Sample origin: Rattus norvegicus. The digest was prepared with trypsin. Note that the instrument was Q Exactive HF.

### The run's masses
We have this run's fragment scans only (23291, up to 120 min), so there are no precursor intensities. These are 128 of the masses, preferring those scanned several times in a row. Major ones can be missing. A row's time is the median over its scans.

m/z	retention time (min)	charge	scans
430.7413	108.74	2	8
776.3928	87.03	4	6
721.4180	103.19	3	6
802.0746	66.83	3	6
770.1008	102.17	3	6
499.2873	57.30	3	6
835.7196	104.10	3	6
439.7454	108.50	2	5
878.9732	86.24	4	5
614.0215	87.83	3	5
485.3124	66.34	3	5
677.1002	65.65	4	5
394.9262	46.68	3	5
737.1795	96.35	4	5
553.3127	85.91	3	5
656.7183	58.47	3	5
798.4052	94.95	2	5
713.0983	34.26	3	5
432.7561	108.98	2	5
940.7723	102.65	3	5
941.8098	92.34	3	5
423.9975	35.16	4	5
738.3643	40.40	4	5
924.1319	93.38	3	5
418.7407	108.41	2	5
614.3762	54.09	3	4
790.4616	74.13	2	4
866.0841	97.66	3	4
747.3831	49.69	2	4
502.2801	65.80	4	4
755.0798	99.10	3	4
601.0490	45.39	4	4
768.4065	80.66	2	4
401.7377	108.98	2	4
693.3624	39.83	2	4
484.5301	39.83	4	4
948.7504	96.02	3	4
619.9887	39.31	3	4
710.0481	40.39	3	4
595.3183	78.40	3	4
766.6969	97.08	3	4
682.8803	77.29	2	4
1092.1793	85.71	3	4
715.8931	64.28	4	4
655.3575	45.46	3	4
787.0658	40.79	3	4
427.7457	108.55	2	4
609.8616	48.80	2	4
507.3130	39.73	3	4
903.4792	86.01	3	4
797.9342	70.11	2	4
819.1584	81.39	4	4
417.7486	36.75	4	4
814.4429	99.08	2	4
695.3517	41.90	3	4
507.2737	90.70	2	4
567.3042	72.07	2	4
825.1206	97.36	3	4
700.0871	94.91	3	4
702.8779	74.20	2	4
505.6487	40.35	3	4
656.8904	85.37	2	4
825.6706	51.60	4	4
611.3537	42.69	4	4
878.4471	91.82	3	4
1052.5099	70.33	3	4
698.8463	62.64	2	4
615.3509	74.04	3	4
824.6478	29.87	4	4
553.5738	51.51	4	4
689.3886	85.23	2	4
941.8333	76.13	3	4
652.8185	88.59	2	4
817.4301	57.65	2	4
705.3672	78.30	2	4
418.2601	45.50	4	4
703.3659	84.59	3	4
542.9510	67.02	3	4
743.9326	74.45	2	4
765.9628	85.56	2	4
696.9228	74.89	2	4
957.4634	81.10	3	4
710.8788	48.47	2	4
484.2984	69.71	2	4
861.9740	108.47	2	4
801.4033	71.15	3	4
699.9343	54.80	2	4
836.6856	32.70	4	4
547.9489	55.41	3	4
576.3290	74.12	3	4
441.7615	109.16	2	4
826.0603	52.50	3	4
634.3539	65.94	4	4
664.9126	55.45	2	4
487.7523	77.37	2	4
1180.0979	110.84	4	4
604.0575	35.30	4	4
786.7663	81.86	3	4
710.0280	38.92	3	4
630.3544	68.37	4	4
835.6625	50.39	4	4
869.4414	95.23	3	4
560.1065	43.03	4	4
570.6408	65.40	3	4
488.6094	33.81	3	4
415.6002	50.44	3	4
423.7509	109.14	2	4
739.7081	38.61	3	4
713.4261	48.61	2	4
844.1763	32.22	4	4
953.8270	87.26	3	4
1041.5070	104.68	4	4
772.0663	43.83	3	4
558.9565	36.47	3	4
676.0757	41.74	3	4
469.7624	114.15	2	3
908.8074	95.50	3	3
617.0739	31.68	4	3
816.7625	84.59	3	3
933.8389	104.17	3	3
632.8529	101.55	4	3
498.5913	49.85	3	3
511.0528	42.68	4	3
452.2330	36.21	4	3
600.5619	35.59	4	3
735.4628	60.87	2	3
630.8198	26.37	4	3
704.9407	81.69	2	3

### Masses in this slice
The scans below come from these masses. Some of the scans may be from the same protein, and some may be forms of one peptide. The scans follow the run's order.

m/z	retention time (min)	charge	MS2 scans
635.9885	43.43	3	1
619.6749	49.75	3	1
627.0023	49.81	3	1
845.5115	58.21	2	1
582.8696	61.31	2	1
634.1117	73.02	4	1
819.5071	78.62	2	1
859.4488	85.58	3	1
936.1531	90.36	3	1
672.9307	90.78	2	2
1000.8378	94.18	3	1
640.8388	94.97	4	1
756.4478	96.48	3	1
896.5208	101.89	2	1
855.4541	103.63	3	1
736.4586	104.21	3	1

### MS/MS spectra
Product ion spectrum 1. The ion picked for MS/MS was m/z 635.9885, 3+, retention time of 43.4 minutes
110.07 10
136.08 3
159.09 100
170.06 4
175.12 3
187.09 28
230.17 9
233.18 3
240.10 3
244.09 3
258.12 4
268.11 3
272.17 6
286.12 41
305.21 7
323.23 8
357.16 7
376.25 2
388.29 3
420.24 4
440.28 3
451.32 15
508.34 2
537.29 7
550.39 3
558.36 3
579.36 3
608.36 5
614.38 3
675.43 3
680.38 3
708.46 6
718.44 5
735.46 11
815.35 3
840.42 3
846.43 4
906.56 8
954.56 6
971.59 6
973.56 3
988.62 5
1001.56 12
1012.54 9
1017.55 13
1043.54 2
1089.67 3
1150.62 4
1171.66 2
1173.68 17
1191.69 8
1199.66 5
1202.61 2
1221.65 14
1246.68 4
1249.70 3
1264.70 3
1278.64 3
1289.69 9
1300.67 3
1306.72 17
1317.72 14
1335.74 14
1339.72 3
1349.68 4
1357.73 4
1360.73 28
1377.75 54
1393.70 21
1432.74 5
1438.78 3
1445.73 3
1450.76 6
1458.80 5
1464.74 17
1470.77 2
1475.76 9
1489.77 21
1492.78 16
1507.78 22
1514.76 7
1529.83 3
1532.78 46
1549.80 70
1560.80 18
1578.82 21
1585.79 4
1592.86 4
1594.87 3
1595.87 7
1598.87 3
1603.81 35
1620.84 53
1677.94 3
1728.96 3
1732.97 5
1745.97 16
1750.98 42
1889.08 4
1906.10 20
Best candidate: [Acetyl]-GWAGDAGC[Carbamidomethyl]TPRPPIRPR [almost certain]
What each peak is: 159.09 -> Imm-W, 175.12 -> y1, 244.09 -> internal AGD, 258.12 -> a2, 268.11 -> b2-H2O, 272.17 -> y2, 286.12 -> b2, 357.16 -> b3, 680.38 -> y12-H2O^2, 718.44 -> y6-NH3, 735.46 -> y6, 971.59 -> y8-NH3, 988.62 -> y8, 1089.67 -> y9, 1249.70 -> y10, 1289.69 -> y11-NH3, 1306.72 -> y11, 1360.73 -> y12-NH3, 1377.75 -> y12, 1475.76 -> y13-NH3, 1492.78 -> y13, 1532.78 -> y14-NH3, 1549.80 -> y14, 1603.81 -> y15-NH3, 1620.84 -> y15

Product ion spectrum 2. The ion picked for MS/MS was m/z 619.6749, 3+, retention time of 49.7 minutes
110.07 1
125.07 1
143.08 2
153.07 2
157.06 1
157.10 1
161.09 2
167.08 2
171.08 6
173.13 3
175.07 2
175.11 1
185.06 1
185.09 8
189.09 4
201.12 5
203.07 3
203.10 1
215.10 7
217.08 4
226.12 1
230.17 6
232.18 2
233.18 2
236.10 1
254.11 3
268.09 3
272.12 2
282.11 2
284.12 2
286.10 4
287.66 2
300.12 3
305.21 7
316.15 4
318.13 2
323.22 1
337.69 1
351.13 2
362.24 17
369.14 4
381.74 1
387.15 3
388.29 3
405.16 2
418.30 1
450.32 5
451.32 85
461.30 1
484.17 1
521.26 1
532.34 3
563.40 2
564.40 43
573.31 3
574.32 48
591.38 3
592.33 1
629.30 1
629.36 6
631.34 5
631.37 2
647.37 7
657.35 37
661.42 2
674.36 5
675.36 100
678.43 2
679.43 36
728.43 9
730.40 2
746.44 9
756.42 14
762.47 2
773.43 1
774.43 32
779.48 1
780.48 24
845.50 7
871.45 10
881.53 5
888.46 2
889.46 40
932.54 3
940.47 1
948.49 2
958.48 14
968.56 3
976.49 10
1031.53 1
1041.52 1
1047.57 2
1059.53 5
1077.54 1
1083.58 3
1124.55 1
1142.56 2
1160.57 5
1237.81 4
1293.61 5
Best candidate: [TMTpro]-GPDTVDSTTDIK[TMTpro] [almost certain]
What each peak is: 161.09 -> internal ST-CO, 171.08 -> internal ST-H2O, 173.13 -> internal TV-CO, 175.07 -> internal DS-CO, 175.11 -> internal TT-CO, 185.06 -> internal DS-H2O, 185.09 -> internal TT-H2O, 189.09 -> internal ST, 201.12 -> internal TV, 203.07 -> internal DS, 203.10 -> internal TT, 215.10 -> internal VD, 217.08 -> internal DT, 300.12 -> internal TTD-H2O, 305.21 -> intact tag, 316.15 -> internal DTV, 318.13 -> internal TTD, 362.24 -> b1, 381.74 -> y4-H2O^2, 405.16 -> internal DSTT, 451.32 -> y1, 564.40 -> y2, 574.32 -> b3, 647.37 -> a4, 657.35 -> b4-H2O, 661.42 -> y3-H2O, 675.36 -> b4, 679.43 -> y3, 746.44 -> a5, 756.42 -> b5-H2O, 762.47 -> y4-H2O, 774.43 -> b5, 780.48 -> y4, 871.45 -> b6-H2O, 881.53 -> y5, 889.46 -> b6, 948.49 -> a7, 958.48 -> b7-H2O, 968.56 -> y6, 976.49 -> b7, 1059.53 -> b8-H2O, 1077.54 -> b8, 1083.58 -> y7, 1160.57 -> b9-H2O, 1293.61 -> b10

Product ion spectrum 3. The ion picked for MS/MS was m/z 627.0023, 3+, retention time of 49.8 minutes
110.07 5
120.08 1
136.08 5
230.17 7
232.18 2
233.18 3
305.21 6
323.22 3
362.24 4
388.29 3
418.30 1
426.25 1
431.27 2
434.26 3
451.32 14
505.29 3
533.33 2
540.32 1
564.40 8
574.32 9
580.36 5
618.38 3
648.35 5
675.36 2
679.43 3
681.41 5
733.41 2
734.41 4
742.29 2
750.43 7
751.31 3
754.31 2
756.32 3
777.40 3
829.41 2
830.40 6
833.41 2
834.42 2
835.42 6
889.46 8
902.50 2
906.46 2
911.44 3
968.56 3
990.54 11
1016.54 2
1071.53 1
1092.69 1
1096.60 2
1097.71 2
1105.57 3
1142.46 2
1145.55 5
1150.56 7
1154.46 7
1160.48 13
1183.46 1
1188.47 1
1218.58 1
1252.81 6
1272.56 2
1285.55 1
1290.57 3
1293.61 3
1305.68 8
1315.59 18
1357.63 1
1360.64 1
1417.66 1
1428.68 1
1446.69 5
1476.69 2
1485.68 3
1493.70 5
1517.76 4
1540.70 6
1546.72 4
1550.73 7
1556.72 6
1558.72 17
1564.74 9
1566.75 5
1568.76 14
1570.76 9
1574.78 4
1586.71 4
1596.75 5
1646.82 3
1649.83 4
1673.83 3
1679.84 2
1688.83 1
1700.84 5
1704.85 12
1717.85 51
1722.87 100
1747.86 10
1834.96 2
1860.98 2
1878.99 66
Best candidate: [TMTpro]-GPDTVDSTTDIK[TMTpro] with a sodium ion in place of a proton (+21.982 Da); the site is not settled [about even]
What each peak is: 305.21 -> intact tag, 362.24 -> b1, 451.32 -> y1, 564.40 -> y2, 574.32 -> b3, 675.36 -> b4, 679.43 -> y3, 911.44 -> b6, 968.56 -> y6, 1105.57 -> y7, 1305.68 -> y9, 1315.59 -> b10, 1428.68 -> b11, 1517.76 -> y11, 1878.99 -> precursor

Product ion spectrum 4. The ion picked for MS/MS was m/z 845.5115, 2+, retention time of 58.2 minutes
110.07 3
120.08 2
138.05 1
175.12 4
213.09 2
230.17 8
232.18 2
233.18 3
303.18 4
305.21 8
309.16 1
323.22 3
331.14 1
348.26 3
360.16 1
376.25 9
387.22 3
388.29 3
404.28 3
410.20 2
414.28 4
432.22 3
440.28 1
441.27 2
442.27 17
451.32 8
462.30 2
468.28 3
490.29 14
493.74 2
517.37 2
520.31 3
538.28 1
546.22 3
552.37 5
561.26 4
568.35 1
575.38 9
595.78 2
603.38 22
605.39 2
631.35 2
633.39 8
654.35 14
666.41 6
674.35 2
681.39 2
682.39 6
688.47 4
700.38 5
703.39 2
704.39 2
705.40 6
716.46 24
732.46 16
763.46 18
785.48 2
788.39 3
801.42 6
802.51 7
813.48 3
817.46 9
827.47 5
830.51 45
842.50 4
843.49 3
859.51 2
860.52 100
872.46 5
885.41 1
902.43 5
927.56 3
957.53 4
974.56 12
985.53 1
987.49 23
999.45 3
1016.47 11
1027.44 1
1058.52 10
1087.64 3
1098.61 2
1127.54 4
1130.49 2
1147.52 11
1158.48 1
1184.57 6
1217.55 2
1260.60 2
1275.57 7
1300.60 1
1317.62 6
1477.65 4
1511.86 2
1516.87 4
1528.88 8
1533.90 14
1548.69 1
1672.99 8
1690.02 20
Best candidate: [TMTpro]-ANLLNPPNTK[TMTpro] [almost certain]
What each peak is: 305.21 -> intact tag, 309.16 -> internal NPP, 348.26 -> a1, 376.25 -> b1, 410.20 -> internal PPNT, 451.32 -> y1, 462.30 -> a2, 490.29 -> b2, 552.37 -> y2, 575.38 -> a3, 603.38 -> b3, 666.41 -> y3, 688.47 -> a4, 716.46 -> b4, 763.46 -> y4, 802.51 -> a5, 813.48 -> b5-NH3, 830.51 -> b5, 842.50 -> y5-H2O, 843.49 -> y5-NH3, 860.52 -> y5, 927.56 -> b6, 957.53 -> y6-NH3, 974.56 -> y6, 1087.64 -> y7, 1690.02 -> precursor
Probable co-eluting peptide: [TMTpro]-HPDFADAC[Carbamidomethyl]GLMNNNIEEQR, 3+, precursor 845.73. Ions: 175.12 -> y1, 303.18 -> y2, 432.22 -> y3, 561.26 -> y4, 654.35 -> b3, 674.35 -> y5, 788.39 -> y6, 801.42 -> b4, 872.46 -> b5, 902.43 -> y7, 987.49 -> b6, 1016.47 -> y8, 1058.52 -> b7, 1147.52 -> y9, 1260.60 -> y10, 1275.57 -> b9, 1317.62 -> y11, 1477.65 -> y12, 1548.69 -> y13

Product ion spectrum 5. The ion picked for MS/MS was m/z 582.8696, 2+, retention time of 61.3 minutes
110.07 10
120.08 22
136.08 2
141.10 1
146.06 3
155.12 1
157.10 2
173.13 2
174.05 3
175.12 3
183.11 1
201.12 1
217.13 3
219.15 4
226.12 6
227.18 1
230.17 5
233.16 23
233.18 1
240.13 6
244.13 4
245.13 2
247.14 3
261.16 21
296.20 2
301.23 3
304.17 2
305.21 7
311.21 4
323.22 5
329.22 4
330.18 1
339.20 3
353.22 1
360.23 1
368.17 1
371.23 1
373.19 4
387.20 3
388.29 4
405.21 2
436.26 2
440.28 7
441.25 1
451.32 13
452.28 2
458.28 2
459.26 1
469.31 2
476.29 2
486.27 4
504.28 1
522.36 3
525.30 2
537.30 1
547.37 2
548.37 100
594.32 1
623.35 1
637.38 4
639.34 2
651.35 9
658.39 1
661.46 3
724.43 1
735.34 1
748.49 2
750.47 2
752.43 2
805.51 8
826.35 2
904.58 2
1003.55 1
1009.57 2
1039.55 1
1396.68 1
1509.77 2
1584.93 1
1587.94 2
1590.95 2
Best candidate: LFVGSIPK[TMTpro] [almost certain]
What each peak is: 120.08 -> Imm-F, 157.10 -> internal VG, 173.13 -> internal SI-CO, 183.11 -> internal SI-H2O, 201.12 -> internal SI, 219.15 -> internal FV-CO, 226.12 -> internal VGS-H2O, 233.16 -> a2, 244.13 -> internal VGS, 247.14 -> internal FV, 261.16 -> b2, 304.17 -> internal FVG, 305.21 -> intact tag, 360.23 -> b3, 451.32 -> y1, 476.29 -> a5, 486.27 -> b5-H2O, 504.28 -> b5, 548.37 -> y2, 661.46 -> y3, 748.49 -> y4, 805.51 -> y5, 904.58 -> y6

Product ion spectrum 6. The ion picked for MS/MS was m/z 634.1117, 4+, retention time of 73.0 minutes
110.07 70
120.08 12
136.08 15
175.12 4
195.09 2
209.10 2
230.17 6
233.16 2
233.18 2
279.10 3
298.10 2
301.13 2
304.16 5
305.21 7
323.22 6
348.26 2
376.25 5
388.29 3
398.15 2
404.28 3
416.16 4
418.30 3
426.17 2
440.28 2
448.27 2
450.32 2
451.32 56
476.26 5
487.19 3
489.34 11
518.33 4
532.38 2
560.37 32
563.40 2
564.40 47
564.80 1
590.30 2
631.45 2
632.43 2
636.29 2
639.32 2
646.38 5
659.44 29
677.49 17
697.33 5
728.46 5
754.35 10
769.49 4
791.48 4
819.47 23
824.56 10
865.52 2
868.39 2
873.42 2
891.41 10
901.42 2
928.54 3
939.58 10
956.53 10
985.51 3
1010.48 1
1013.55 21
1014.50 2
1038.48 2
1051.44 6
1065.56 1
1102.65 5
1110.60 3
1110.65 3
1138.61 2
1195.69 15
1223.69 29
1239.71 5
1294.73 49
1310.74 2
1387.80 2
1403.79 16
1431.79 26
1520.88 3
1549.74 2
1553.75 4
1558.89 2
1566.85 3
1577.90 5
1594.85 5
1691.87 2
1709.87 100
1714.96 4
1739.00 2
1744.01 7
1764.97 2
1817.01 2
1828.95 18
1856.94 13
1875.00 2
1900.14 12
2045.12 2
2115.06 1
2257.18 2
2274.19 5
Best candidate: [TMTpro]-ALAVC[Carbamidomethyl]HGPLAHYDFLIK[TMTpro] [almost certain]
What each peak is: 110.07 -> Imm-H, 120.08 -> Imm-F, 136.08 -> Imm-Y, 195.09 -> internal HG, 209.10 -> internal AH, 279.10 -> internal YD, 298.10 -> internal C[Carbamidomethyl]H, 301.13 -> internal HY, 305.21 -> intact tag, 348.26 -> a1, 376.25 -> b1, 416.16 -> internal HYD, 426.17 -> internal YDF, 451.32 -> y1, 487.19 -> internal AHYD, 489.34 -> b2, 532.38 -> a3, 560.37 -> b3, 564.40 -> y2, 631.45 -> a4, 659.44 -> b4, 677.49 -> y3, 697.33 -> internal PLAHYD, 791.48 -> a5, 819.47 -> b5, 824.56 -> y4, 928.54 -> a6, 939.58 -> y5, 956.53 -> b6, 985.51 -> b15^2, 1013.55 -> b7, 1102.65 -> y6, 1110.60 -> b8, 1195.69 -> a9, 1223.69 -> b9, 1239.71 -> y7, 1294.73 -> b10, 1310.74 -> y8, 1403.79 -> a11, 1431.79 -> b11, 1520.88 -> y10, 1566.85 -> a12, 1577.90 -> y11, 1594.85 -> b12, 1691.87 -> b13-H2O, 1709.87 -> b13, 1714.96 -> y12, 1828.95 -> a14, 1856.94 -> b14, 1875.00 -> y13

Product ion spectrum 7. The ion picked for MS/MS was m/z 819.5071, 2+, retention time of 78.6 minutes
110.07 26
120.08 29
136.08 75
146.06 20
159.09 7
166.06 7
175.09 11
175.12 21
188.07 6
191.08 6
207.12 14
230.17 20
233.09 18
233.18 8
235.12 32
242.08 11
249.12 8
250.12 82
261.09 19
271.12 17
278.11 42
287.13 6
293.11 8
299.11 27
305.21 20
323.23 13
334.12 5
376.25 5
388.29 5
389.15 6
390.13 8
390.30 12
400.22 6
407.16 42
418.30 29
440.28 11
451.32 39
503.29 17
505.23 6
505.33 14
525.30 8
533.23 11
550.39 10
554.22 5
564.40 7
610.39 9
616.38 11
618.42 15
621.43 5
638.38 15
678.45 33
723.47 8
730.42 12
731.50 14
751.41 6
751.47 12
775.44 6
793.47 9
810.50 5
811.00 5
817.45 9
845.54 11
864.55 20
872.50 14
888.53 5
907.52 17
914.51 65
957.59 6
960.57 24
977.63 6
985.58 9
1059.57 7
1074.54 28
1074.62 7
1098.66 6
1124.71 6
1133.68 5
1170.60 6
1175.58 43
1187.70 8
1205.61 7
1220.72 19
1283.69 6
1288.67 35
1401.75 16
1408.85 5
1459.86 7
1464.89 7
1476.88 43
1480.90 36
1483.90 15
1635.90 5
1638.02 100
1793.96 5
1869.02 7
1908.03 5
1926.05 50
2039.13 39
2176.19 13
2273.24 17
Best candidate: [TMTpro]-ISLLNDGGLK[TMTpro] [almost certain]
What each peak is: 305.21 -> intact tag, 390.30 -> a1, 418.30 -> b1, 451.32 -> y1, 505.33 -> b2, 564.40 -> y2, 618.42 -> b3, 621.43 -> y3, 678.45 -> y4, 731.50 -> b4, 793.47 -> y5, 810.50 -> precursor-H2O^2, 811.00 -> precursor-NH3^2, 845.54 -> b5, 907.52 -> y6, 960.57 -> b6, 1074.62 -> b8, 1133.68 -> y8, 1187.70 -> b9, 1220.72 -> y9, 1638.02 -> precursor

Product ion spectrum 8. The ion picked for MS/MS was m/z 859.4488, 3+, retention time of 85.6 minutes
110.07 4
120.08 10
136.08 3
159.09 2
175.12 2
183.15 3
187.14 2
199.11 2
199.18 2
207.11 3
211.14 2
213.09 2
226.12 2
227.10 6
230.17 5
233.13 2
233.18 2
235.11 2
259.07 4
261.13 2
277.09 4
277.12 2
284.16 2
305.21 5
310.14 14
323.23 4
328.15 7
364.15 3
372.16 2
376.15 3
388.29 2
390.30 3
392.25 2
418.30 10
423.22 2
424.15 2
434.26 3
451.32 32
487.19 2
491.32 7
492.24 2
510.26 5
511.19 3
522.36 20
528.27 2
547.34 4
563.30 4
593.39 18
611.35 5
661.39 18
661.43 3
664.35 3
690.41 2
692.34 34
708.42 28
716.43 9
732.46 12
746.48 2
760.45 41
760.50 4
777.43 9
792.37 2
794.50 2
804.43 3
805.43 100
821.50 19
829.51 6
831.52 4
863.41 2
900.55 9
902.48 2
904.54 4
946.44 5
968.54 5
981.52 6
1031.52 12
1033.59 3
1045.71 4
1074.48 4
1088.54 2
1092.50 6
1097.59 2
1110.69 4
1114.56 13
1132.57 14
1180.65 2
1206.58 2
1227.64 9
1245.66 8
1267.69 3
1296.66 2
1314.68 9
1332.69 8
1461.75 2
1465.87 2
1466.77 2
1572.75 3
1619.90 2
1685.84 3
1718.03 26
Best candidate: [TMTpro]-EEEIPETISFEM[Oxidation]LDAAK[TMTpro] [almost certain]
What each peak is: 120.08 -> Imm-F, 183.15 -> internal IP-CO, 199.11 -> internal PE-CO, 207.11 -> internal SF-CO, 211.14 -> internal IP, 227.10 -> internal PE, 233.13 -> internal M[Oxidation]L-CO, 235.11 -> internal SF, 259.07 -> internal EM[Oxidation]-H2O, 261.13 -> internal M[Oxidation]L, 277.09 -> internal EM[Oxidation], 277.12 -> internal FE, 305.21 -> intact tag, 310.14 -> internal PET-H2O, 328.15 -> internal PET, 364.15 -> internal SFE, 376.15 -> internal M[Oxidation]LD, 424.15 -> internal FEM[Oxidation], 434.26 -> b1, 451.32 -> y1, 511.19 -> internal SFEM[Oxidation], 522.36 -> y2, 528.27 -> internal PETIS, 563.30 -> b2, 593.39 -> y3, 664.35 -> a3, 690.41 -> y4-H2O, 692.34 -> b3, 708.42 -> y4, 777.43 -> a4, 805.43 -> b4, 902.48 -> b5, 904.54 -> y6-CH4SO, 968.54 -> y6, 1031.52 -> b6, 1033.59 -> y7-CH4SO, 1097.59 -> y7, 1114.56 -> b7-H2O, 1132.57 -> b7, 1180.65 -> y8-CH4SO, 1227.64 -> b8-H2O, 1245.66 -> b8, 1267.69 -> y9-CH4SO, 1314.68 -> b9-H2O, 1332.69 -> b9, 1461.75 -> b10-H2O

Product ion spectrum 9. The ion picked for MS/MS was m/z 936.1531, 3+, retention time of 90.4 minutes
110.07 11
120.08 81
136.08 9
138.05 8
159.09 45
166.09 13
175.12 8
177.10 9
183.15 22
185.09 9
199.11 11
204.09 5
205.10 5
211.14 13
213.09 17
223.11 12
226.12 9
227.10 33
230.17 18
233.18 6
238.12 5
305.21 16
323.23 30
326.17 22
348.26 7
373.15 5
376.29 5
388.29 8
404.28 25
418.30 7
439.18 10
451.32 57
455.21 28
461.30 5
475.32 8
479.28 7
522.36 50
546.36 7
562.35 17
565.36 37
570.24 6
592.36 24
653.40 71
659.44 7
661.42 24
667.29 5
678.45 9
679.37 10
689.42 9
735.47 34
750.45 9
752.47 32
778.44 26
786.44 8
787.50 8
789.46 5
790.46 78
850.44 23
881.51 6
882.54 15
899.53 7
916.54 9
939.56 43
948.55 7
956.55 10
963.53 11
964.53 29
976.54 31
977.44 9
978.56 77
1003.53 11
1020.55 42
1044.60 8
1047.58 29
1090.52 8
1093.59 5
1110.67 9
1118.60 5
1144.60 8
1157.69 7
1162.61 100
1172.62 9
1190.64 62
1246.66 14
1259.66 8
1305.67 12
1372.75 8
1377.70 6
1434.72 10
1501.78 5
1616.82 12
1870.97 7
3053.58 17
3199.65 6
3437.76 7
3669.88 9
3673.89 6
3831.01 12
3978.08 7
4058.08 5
Best candidate: [TMTpro]-VGTVEWADPIEDPDPEVMAK[TMTpro] [almost certain]
What each peak is: 159.09 -> Imm-W, 183.15 -> internal PI-CO, 185.09 -> internal DP-CO, 199.11 -> internal PE-CO, 211.14 -> internal PI, 213.09 -> internal DP, 227.10 -> internal PE, 305.21 -> intact tag, 326.17 -> internal DPI, 373.15 -> internal WAD, 376.29 -> a1, 404.28 -> b1, 439.18 -> internal PDPE, 451.32 -> y1, 455.21 -> internal DPIE, 461.30 -> b2, 522.36 -> y2, 562.35 -> b3, 653.40 -> y3, 661.42 -> b4, 667.29 -> internal PIEDPD, 752.47 -> y4, 790.46 -> b5, 881.51 -> y5, 948.55 -> a6, 976.54 -> b6, 978.56 -> y6, 1047.58 -> b7, 1093.59 -> y7, 1144.60 -> b8-H2O, 1162.61 -> b8, 1172.62 -> y8-H2O, 1190.64 -> y8, 1259.66 -> b9, 1305.67 -> y9, 1372.75 -> b10, 1434.72 -> y10, 1501.78 -> b11, 1616.82 -> b12

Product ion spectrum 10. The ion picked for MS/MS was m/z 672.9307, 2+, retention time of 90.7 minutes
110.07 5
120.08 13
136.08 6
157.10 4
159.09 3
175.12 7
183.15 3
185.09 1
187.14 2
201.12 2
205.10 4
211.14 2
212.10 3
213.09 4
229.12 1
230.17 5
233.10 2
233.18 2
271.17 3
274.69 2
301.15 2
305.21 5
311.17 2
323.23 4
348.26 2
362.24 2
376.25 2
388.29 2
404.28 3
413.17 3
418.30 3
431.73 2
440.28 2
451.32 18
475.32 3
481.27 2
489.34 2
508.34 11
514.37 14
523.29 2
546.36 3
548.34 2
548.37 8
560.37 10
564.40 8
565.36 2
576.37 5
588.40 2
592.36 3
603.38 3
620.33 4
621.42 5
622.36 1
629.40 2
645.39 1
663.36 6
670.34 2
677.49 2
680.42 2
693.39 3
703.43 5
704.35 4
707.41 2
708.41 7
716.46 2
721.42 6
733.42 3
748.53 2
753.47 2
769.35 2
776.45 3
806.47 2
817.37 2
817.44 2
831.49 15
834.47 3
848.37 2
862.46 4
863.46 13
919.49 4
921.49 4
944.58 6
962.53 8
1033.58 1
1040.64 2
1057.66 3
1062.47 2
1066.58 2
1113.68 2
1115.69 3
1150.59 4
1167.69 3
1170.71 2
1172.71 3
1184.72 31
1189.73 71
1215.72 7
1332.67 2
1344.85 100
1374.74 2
Best candidate: [TMTpro]-GLAGIDLILR [highly likely]
What each peak is: 175.12 -> y1, 271.17 -> y2-NH3, 305.21 -> intact tag, 362.24 -> b1, 475.32 -> b2, 514.37 -> y4, 546.36 -> b3, 603.38 -> b4, 629.40 -> y5, 716.46 -> b5, 831.49 -> b6, 944.58 -> b7, 1057.66 -> b8, 1344.85 -> precursor

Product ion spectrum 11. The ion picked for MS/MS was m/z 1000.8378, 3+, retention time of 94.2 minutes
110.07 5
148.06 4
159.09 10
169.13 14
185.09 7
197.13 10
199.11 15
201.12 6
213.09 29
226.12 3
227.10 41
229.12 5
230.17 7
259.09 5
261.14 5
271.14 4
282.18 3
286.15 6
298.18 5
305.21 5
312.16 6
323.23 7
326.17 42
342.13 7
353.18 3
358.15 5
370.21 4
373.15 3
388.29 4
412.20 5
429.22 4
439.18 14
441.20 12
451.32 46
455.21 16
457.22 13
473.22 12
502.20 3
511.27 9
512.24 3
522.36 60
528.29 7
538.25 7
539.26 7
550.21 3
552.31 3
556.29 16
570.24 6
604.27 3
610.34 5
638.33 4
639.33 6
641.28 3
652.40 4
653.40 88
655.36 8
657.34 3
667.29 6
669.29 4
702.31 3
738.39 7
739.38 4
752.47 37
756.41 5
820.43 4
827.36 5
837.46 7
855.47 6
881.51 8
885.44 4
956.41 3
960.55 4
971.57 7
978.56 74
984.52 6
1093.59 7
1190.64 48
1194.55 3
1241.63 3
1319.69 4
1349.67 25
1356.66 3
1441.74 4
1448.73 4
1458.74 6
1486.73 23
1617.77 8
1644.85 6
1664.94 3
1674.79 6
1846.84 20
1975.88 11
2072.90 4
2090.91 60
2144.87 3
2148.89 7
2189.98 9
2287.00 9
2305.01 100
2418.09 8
Best candidate: VWGNVVTVEWADPVEEPDPEVMAK[TMTpro] [almost certain]
What each peak is: 159.09 -> Imm-W, 169.13 -> internal PV-CO, 185.09 -> internal DP-CO, 197.13 -> internal PV, 199.11 -> internal EP-CO, 201.12 -> internal VT, 213.09 -> internal DP, 227.10 -> internal EP, 229.12 -> internal VE, 259.09 -> internal EE, 271.14 -> internal GNV, 286.15 -> b2, 305.21 -> intact tag, 312.16 -> internal DPV, 326.17 -> internal PVE, 342.13 -> internal EPD, 358.15 -> internal WGN, 370.21 -> internal GNVV, 373.15 -> internal WAD, 429.22 -> a4, 439.18 -> internal EPDP, 441.20 -> internal DPVE, 451.32 -> y1, 455.21 -> internal PVEE, 457.22 -> b4, 502.20 -> internal EWAD, 522.36 -> y2, 528.29 -> a5, 538.25 -> internal PDPEV, 539.26 -> b5-NH3, 556.29 -> b5, 638.33 -> b6-NH3, 653.40 -> y3, 655.36 -> b6, 667.29 -> internal PVEEPD, 669.29 -> internal PDPEVM, 738.39 -> b7-H2O, 739.38 -> b7-NH3, 752.47 -> y4, 756.41 -> b7, 837.46 -> b8-H2O, 855.47 -> b8, 881.51 -> y5, 960.55 -> y6-H2O, 978.56 -> y6, 984.52 -> b9, 1093.59 -> y7, 1190.64 -> y8, 1241.63 -> b11, 1319.69 -> y9, 1349.67 -> y22-NH3^2, 1356.66 -> b12, 1448.73 -> y10, 1644.85 -> y12

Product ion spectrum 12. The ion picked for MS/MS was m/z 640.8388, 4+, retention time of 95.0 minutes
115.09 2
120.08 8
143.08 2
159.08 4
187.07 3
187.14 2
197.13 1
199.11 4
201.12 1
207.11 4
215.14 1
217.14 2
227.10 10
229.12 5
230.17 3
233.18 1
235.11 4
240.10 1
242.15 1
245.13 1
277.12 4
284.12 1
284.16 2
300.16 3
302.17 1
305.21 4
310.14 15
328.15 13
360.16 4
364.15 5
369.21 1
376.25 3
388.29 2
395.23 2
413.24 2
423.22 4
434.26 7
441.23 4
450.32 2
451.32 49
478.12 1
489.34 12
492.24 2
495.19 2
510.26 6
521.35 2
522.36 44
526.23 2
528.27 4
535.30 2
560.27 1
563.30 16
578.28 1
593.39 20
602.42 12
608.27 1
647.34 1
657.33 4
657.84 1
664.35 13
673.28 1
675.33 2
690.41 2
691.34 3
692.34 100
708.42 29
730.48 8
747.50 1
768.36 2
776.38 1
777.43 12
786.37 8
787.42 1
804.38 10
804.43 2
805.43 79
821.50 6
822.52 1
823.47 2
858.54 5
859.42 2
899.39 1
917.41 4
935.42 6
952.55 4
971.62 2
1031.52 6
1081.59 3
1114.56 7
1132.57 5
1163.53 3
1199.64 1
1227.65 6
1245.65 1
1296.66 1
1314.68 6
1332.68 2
Relative to scan 8, the neutral mass is about 16.00 Da lighter. Shared peaks include that scan's b6, b7, b8, b9, y1, y2, y3 and y4. Shifted by that mass: that scan's y6 to 952.55, y7 to 1081.59.
Best candidate: [TMTpro]-EEEIPETISFEMLDAAK[TMTpro] [almost certain]
What each peak is: 115.09 -> internal AA-CO, 120.08 -> Imm-F, 143.08 -> internal AA, 159.08 -> internal DA-CO, 187.07 -> internal DA, 187.14 -> internal TI-CO, 197.13 -> internal TI-H2O, 199.11 -> internal PE-CO, 201.12 -> internal IS, 207.11 -> internal SF-CO, 215.14 -> internal TI, 217.14 -> internal ML-CO, 227.10 -> internal PE, 229.12 -> internal LD, 235.11 -> internal SF, 245.13 -> internal ML, 277.12 -> internal FE, 284.16 -> internal TIS-H2O, 300.16 -> internal LDA, 302.17 -> internal TIS, 305.21 -> intact tag, 310.14 -> internal PET-H2O, 328.15 -> internal PET, 360.16 -> internal MLD, 364.15 -> internal SFE, 434.26 -> b1, 441.23 -> internal IPET, 451.32 -> y1, 495.19 -> internal SFEM, 522.36 -> y2, 528.27 -> internal PETIS, 535.30 -> a2, 563.30 -> b2, 593.39 -> y3, 664.35 -> a3, 675.33 -> internal PETISF, 690.41 -> y4-H2O, 692.34 -> b3, 708.42 -> y4, 777.43 -> a4, 787.42 -> b4-H2O, 805.43 -> b4, 821.50 -> y5, 952.55 -> y6, 1031.52 -> b6, 1081.59 -> y7, 1114.56 -> b7-H2O, 1132.57 -> b7, 1227.65 -> b8-H2O, 1245.65 -> b8, 1314.68 -> b9-H2O, 1332.68 -> b9

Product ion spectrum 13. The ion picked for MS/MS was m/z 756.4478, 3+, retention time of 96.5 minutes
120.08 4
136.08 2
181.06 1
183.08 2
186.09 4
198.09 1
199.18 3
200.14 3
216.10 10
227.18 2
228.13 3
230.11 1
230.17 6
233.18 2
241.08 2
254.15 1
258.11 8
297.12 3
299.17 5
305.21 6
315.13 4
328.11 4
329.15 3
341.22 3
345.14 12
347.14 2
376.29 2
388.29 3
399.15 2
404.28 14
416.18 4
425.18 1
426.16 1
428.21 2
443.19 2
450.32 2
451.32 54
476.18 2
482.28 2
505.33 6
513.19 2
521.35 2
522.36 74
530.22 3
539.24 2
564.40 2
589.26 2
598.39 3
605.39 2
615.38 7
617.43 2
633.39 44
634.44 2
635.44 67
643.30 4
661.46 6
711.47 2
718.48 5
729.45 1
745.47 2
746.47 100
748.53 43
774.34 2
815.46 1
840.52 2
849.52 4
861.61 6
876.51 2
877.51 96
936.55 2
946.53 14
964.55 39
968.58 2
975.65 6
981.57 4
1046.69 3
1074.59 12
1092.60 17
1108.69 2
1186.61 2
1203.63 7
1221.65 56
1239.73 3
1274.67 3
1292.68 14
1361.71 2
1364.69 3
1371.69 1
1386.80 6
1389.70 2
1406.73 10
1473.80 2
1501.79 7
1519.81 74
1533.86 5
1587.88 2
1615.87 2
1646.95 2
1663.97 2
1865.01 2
Best candidate: [TMTpro]-VTQLMSQEANLLLAK[TMTpro] [almost certain]
What each peak is: 186.09 -> internal AN, 198.09 -> internal SQ-H2O, 199.18 -> internal LL-CO, 200.14 -> internal NL-CO, 216.10 -> internal SQ, 227.18 -> internal LL, 228.13 -> internal NL, 230.11 -> internal TQ, 258.11 -> internal QE, 297.12 -> internal EAN-H2O, 299.17 -> internal ANL, 305.21 -> intact tag, 315.13 -> internal EAN, 329.15 -> internal QEA, 341.22 -> internal NLL, 345.14 -> internal SQE, 347.14 -> internal MSQ, 376.29 -> a1, 404.28 -> b1, 416.18 -> internal SQEA, 428.21 -> internal EANL, 443.19 -> internal QEAN, 451.32 -> y1, 476.18 -> internal MSQE, 505.33 -> b2, 522.36 -> y2, 605.39 -> a3, 615.38 -> b3-H2O, 617.43 -> y3-H2O, 633.39 -> b3, 635.44 -> y3, 718.48 -> a4, 729.45 -> b4-NH3, 746.47 -> b4, 748.53 -> y4, 849.52 -> a5, 861.61 -> y5, 877.51 -> b5, 936.55 -> a6, 946.53 -> b6-H2O, 964.55 -> b6, 975.65 -> y6, 1046.69 -> y7, 1074.59 -> b7-H2O, 1092.60 -> b7, 1203.63 -> b8-H2O, 1221.65 -> b8, 1274.67 -> b9-H2O, 1292.68 -> b9, 1389.70 -> b10-NH3, 1406.73 -> b10, 1501.79 -> b11-H2O, 1519.81 -> b11, 1615.87 -> b12-NH3

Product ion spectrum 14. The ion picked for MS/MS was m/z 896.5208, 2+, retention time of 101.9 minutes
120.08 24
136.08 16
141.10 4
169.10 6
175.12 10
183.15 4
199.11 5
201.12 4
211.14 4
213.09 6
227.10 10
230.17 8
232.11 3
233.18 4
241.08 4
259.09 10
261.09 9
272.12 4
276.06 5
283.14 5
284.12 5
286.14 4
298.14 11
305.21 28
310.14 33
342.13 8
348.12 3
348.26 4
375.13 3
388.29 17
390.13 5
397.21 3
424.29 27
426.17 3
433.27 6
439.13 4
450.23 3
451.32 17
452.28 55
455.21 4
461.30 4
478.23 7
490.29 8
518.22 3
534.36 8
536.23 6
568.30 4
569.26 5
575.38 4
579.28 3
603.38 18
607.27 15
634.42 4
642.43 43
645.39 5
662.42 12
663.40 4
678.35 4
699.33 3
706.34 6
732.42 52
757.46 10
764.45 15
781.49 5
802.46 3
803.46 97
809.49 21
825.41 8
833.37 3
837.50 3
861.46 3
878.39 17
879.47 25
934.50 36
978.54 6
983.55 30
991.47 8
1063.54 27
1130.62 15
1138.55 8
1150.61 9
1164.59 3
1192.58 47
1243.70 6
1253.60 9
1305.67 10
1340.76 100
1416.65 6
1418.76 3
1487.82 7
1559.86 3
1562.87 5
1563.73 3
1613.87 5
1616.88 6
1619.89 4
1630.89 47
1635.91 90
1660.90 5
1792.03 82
Best candidate: [TMTpro]-FPLFPEDILLQR [almost certain]
What each peak is: 120.08 -> Imm-F, 175.12 -> y1, 305.21 -> intact tag, 342.13 -> internal PED, 424.29 -> a1, 452.28 -> b1, 455.21 -> internal PEDI, 568.30 -> internal PEDIL, 634.42 -> a3, 642.43 -> y5, 662.42 -> b3, 699.33 -> internal PLFPED, 757.46 -> y6, 781.49 -> a4, 809.49 -> b4, 983.55 -> y8, 1130.62 -> y9, 1150.61 -> b7, 1243.70 -> y10, 1340.76 -> y11, 1792.03 -> precursor

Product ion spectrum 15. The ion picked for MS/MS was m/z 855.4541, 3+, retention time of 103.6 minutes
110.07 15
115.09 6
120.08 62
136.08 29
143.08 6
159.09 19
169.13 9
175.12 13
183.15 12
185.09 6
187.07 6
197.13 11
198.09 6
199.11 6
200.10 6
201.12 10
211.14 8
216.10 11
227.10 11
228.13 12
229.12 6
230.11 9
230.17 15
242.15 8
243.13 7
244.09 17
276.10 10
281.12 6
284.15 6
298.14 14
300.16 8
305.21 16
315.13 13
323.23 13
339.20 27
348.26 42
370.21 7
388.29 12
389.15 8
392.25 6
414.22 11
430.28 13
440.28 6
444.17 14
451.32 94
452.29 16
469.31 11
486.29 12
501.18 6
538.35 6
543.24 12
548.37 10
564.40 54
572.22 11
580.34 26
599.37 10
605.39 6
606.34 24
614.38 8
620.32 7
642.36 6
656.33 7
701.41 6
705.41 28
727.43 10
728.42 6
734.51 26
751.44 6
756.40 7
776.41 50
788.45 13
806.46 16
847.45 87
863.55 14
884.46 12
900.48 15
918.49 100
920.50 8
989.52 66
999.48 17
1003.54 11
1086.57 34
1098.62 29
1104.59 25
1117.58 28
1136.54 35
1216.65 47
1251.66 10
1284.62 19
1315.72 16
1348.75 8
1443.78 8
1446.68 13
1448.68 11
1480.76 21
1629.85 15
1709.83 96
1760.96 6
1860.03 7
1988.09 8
Best candidate: NEAEVINMSEELTQLEGILK[TMTpro] [highly likely]
What each peak is: 216.10 -> a2, 244.09 -> b2, 305.21 -> intact tag, 315.13 -> b3, 444.17 -> b4, 451.32 -> y1, 543.24 -> b5, 564.40 -> y2, 656.33 -> b6, 734.51 -> y4, 863.55 -> y5, 1216.65 -> y19-H2O^2

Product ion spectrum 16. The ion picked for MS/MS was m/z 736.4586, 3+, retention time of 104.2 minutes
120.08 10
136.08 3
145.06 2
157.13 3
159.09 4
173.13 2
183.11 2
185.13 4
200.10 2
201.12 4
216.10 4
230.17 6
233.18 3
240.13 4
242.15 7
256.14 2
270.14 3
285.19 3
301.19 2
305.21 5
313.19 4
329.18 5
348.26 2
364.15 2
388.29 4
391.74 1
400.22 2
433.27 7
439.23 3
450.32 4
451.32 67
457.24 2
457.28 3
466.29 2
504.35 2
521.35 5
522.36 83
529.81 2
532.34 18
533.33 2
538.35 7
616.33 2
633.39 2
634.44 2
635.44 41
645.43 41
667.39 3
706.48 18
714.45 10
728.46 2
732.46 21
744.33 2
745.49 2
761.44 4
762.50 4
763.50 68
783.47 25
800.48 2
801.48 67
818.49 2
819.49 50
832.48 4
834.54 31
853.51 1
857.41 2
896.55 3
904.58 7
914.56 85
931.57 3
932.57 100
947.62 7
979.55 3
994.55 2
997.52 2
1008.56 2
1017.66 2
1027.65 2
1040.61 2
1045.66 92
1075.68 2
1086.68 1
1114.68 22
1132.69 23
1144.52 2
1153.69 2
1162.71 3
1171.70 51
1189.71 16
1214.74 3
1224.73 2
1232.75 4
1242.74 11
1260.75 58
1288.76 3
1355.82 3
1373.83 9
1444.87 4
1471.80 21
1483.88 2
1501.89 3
Best candidate: [TMTpro]-QVLSSLLSGALAGALAK[TMTpro] [almost certain]
What each peak is: 145.06 -> internal SG, 157.13 -> internal AL-CO, 173.13 -> internal LS-CO, 183.11 -> internal LS-H2O, 185.13 -> internal AL, 200.10 -> internal AGA, 201.12 -> internal LS, 216.10 -> internal SGA, 242.15 -> internal GAL, 305.21 -> intact tag, 313.19 -> internal GALA, 329.18 -> internal LSGA, 433.27 -> b1, 451.32 -> y1, 504.35 -> a2, 522.36 -> y2, 532.34 -> b2, 635.44 -> y3, 645.43 -> b3, 706.48 -> y4, 714.45 -> b4-H2O, 732.46 -> b4, 763.50 -> y5, 801.48 -> b5-H2O, 819.49 -> b5, 834.54 -> y6, 904.58 -> a6, 914.56 -> b6-H2O, 932.57 -> b6, 947.62 -> y7, 1017.66 -> a7, 1027.65 -> b7-H2O, 1045.66 -> b7, 1075.68 -> y9, 1114.68 -> b8-H2O, 1132.69 -> b8, 1162.71 -> y10, 1171.70 -> b9-H2O, 1189.71 -> b9, 1232.75 -> a10, 1242.74 -> b10-H2O, 1260.75 -> b10, 1355.82 -> b11-H2O, 1373.83 -> b11, 1444.87 -> b12, 1483.88 -> b13-H2O, 1501.89 -> b13

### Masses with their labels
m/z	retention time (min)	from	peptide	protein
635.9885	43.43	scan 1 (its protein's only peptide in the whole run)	[Acetyl]-GWAGDAGC[Carbamidomethyl]TPRPPIRPR	Mfsd10 (rests on one peptide)
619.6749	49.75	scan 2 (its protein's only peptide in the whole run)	[TMTpro]-GPDTVDSTTDIK[TMTpro]	Lamp1 (rests on one peptide)
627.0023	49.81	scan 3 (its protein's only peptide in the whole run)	[TMTpro]-GPDTVDSTTDIK[TMTpro] and a sodium ion in place of a proton (+21.982 Da), position not fixed by the fragments (only a guess)	Lamp1, if the peptide is right (rests on one peptide)
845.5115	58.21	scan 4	[TMTpro]-ANLLNPPNTK[TMTpro]	Vac14
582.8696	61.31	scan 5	LFVGSIPK[TMTpro]	Hnrnpr
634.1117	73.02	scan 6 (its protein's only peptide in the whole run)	[TMTpro]-ALAVC[Carbamidomethyl]HGPLAHYDFLIK[TMTpro]	Afg1l (rests on one peptide)
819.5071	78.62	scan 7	[TMTpro]-ISLLNDGGLK[TMTpro]	Cntn3
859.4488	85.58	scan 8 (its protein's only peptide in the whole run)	[TMTpro]-EEEIPETISFEM[Oxidation]LDAAK[TMTpro]	Fam162a (rests on one peptide)
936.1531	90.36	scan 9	[TMTpro]-VGTVEWADPIEDPDPEVMAK[TMTpro]	a variant or close relative of Hnrnpr
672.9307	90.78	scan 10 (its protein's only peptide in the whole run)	[TMTpro]-GLAGIDLILR	Galnt17 (rests on one peptide)
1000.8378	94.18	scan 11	VWGNVVTVEWADPVEEPDPEVMAK[TMTpro]	Hnrnpr
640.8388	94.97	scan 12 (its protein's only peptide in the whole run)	[TMTpro]-EEEIPETISFEMLDAAK[TMTpro]	Fam162a (rests on one peptide)
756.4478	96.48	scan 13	[TMTpro]-VTQLMSQEANLLLAK[TMTpro]	Kif21b
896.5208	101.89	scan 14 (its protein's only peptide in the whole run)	[TMTpro]-FPLFPEDILLQR	Klhl36 (rests on one peptide)
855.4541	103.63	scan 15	NEAEVINMSEELTQLEGILK[TMTpro]	Fryl
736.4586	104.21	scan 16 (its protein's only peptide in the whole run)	[TMTpro]-QVLSSLLSGALAGALAK[TMTpro]	Slc25a42 (rests on one peptide)

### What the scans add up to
- Scans 5, 9 and 11: 3 peptides of Heterogeneous nuclear ribonucleoprotein Q (Hnrnpr, Q566E4) or of its close relatives.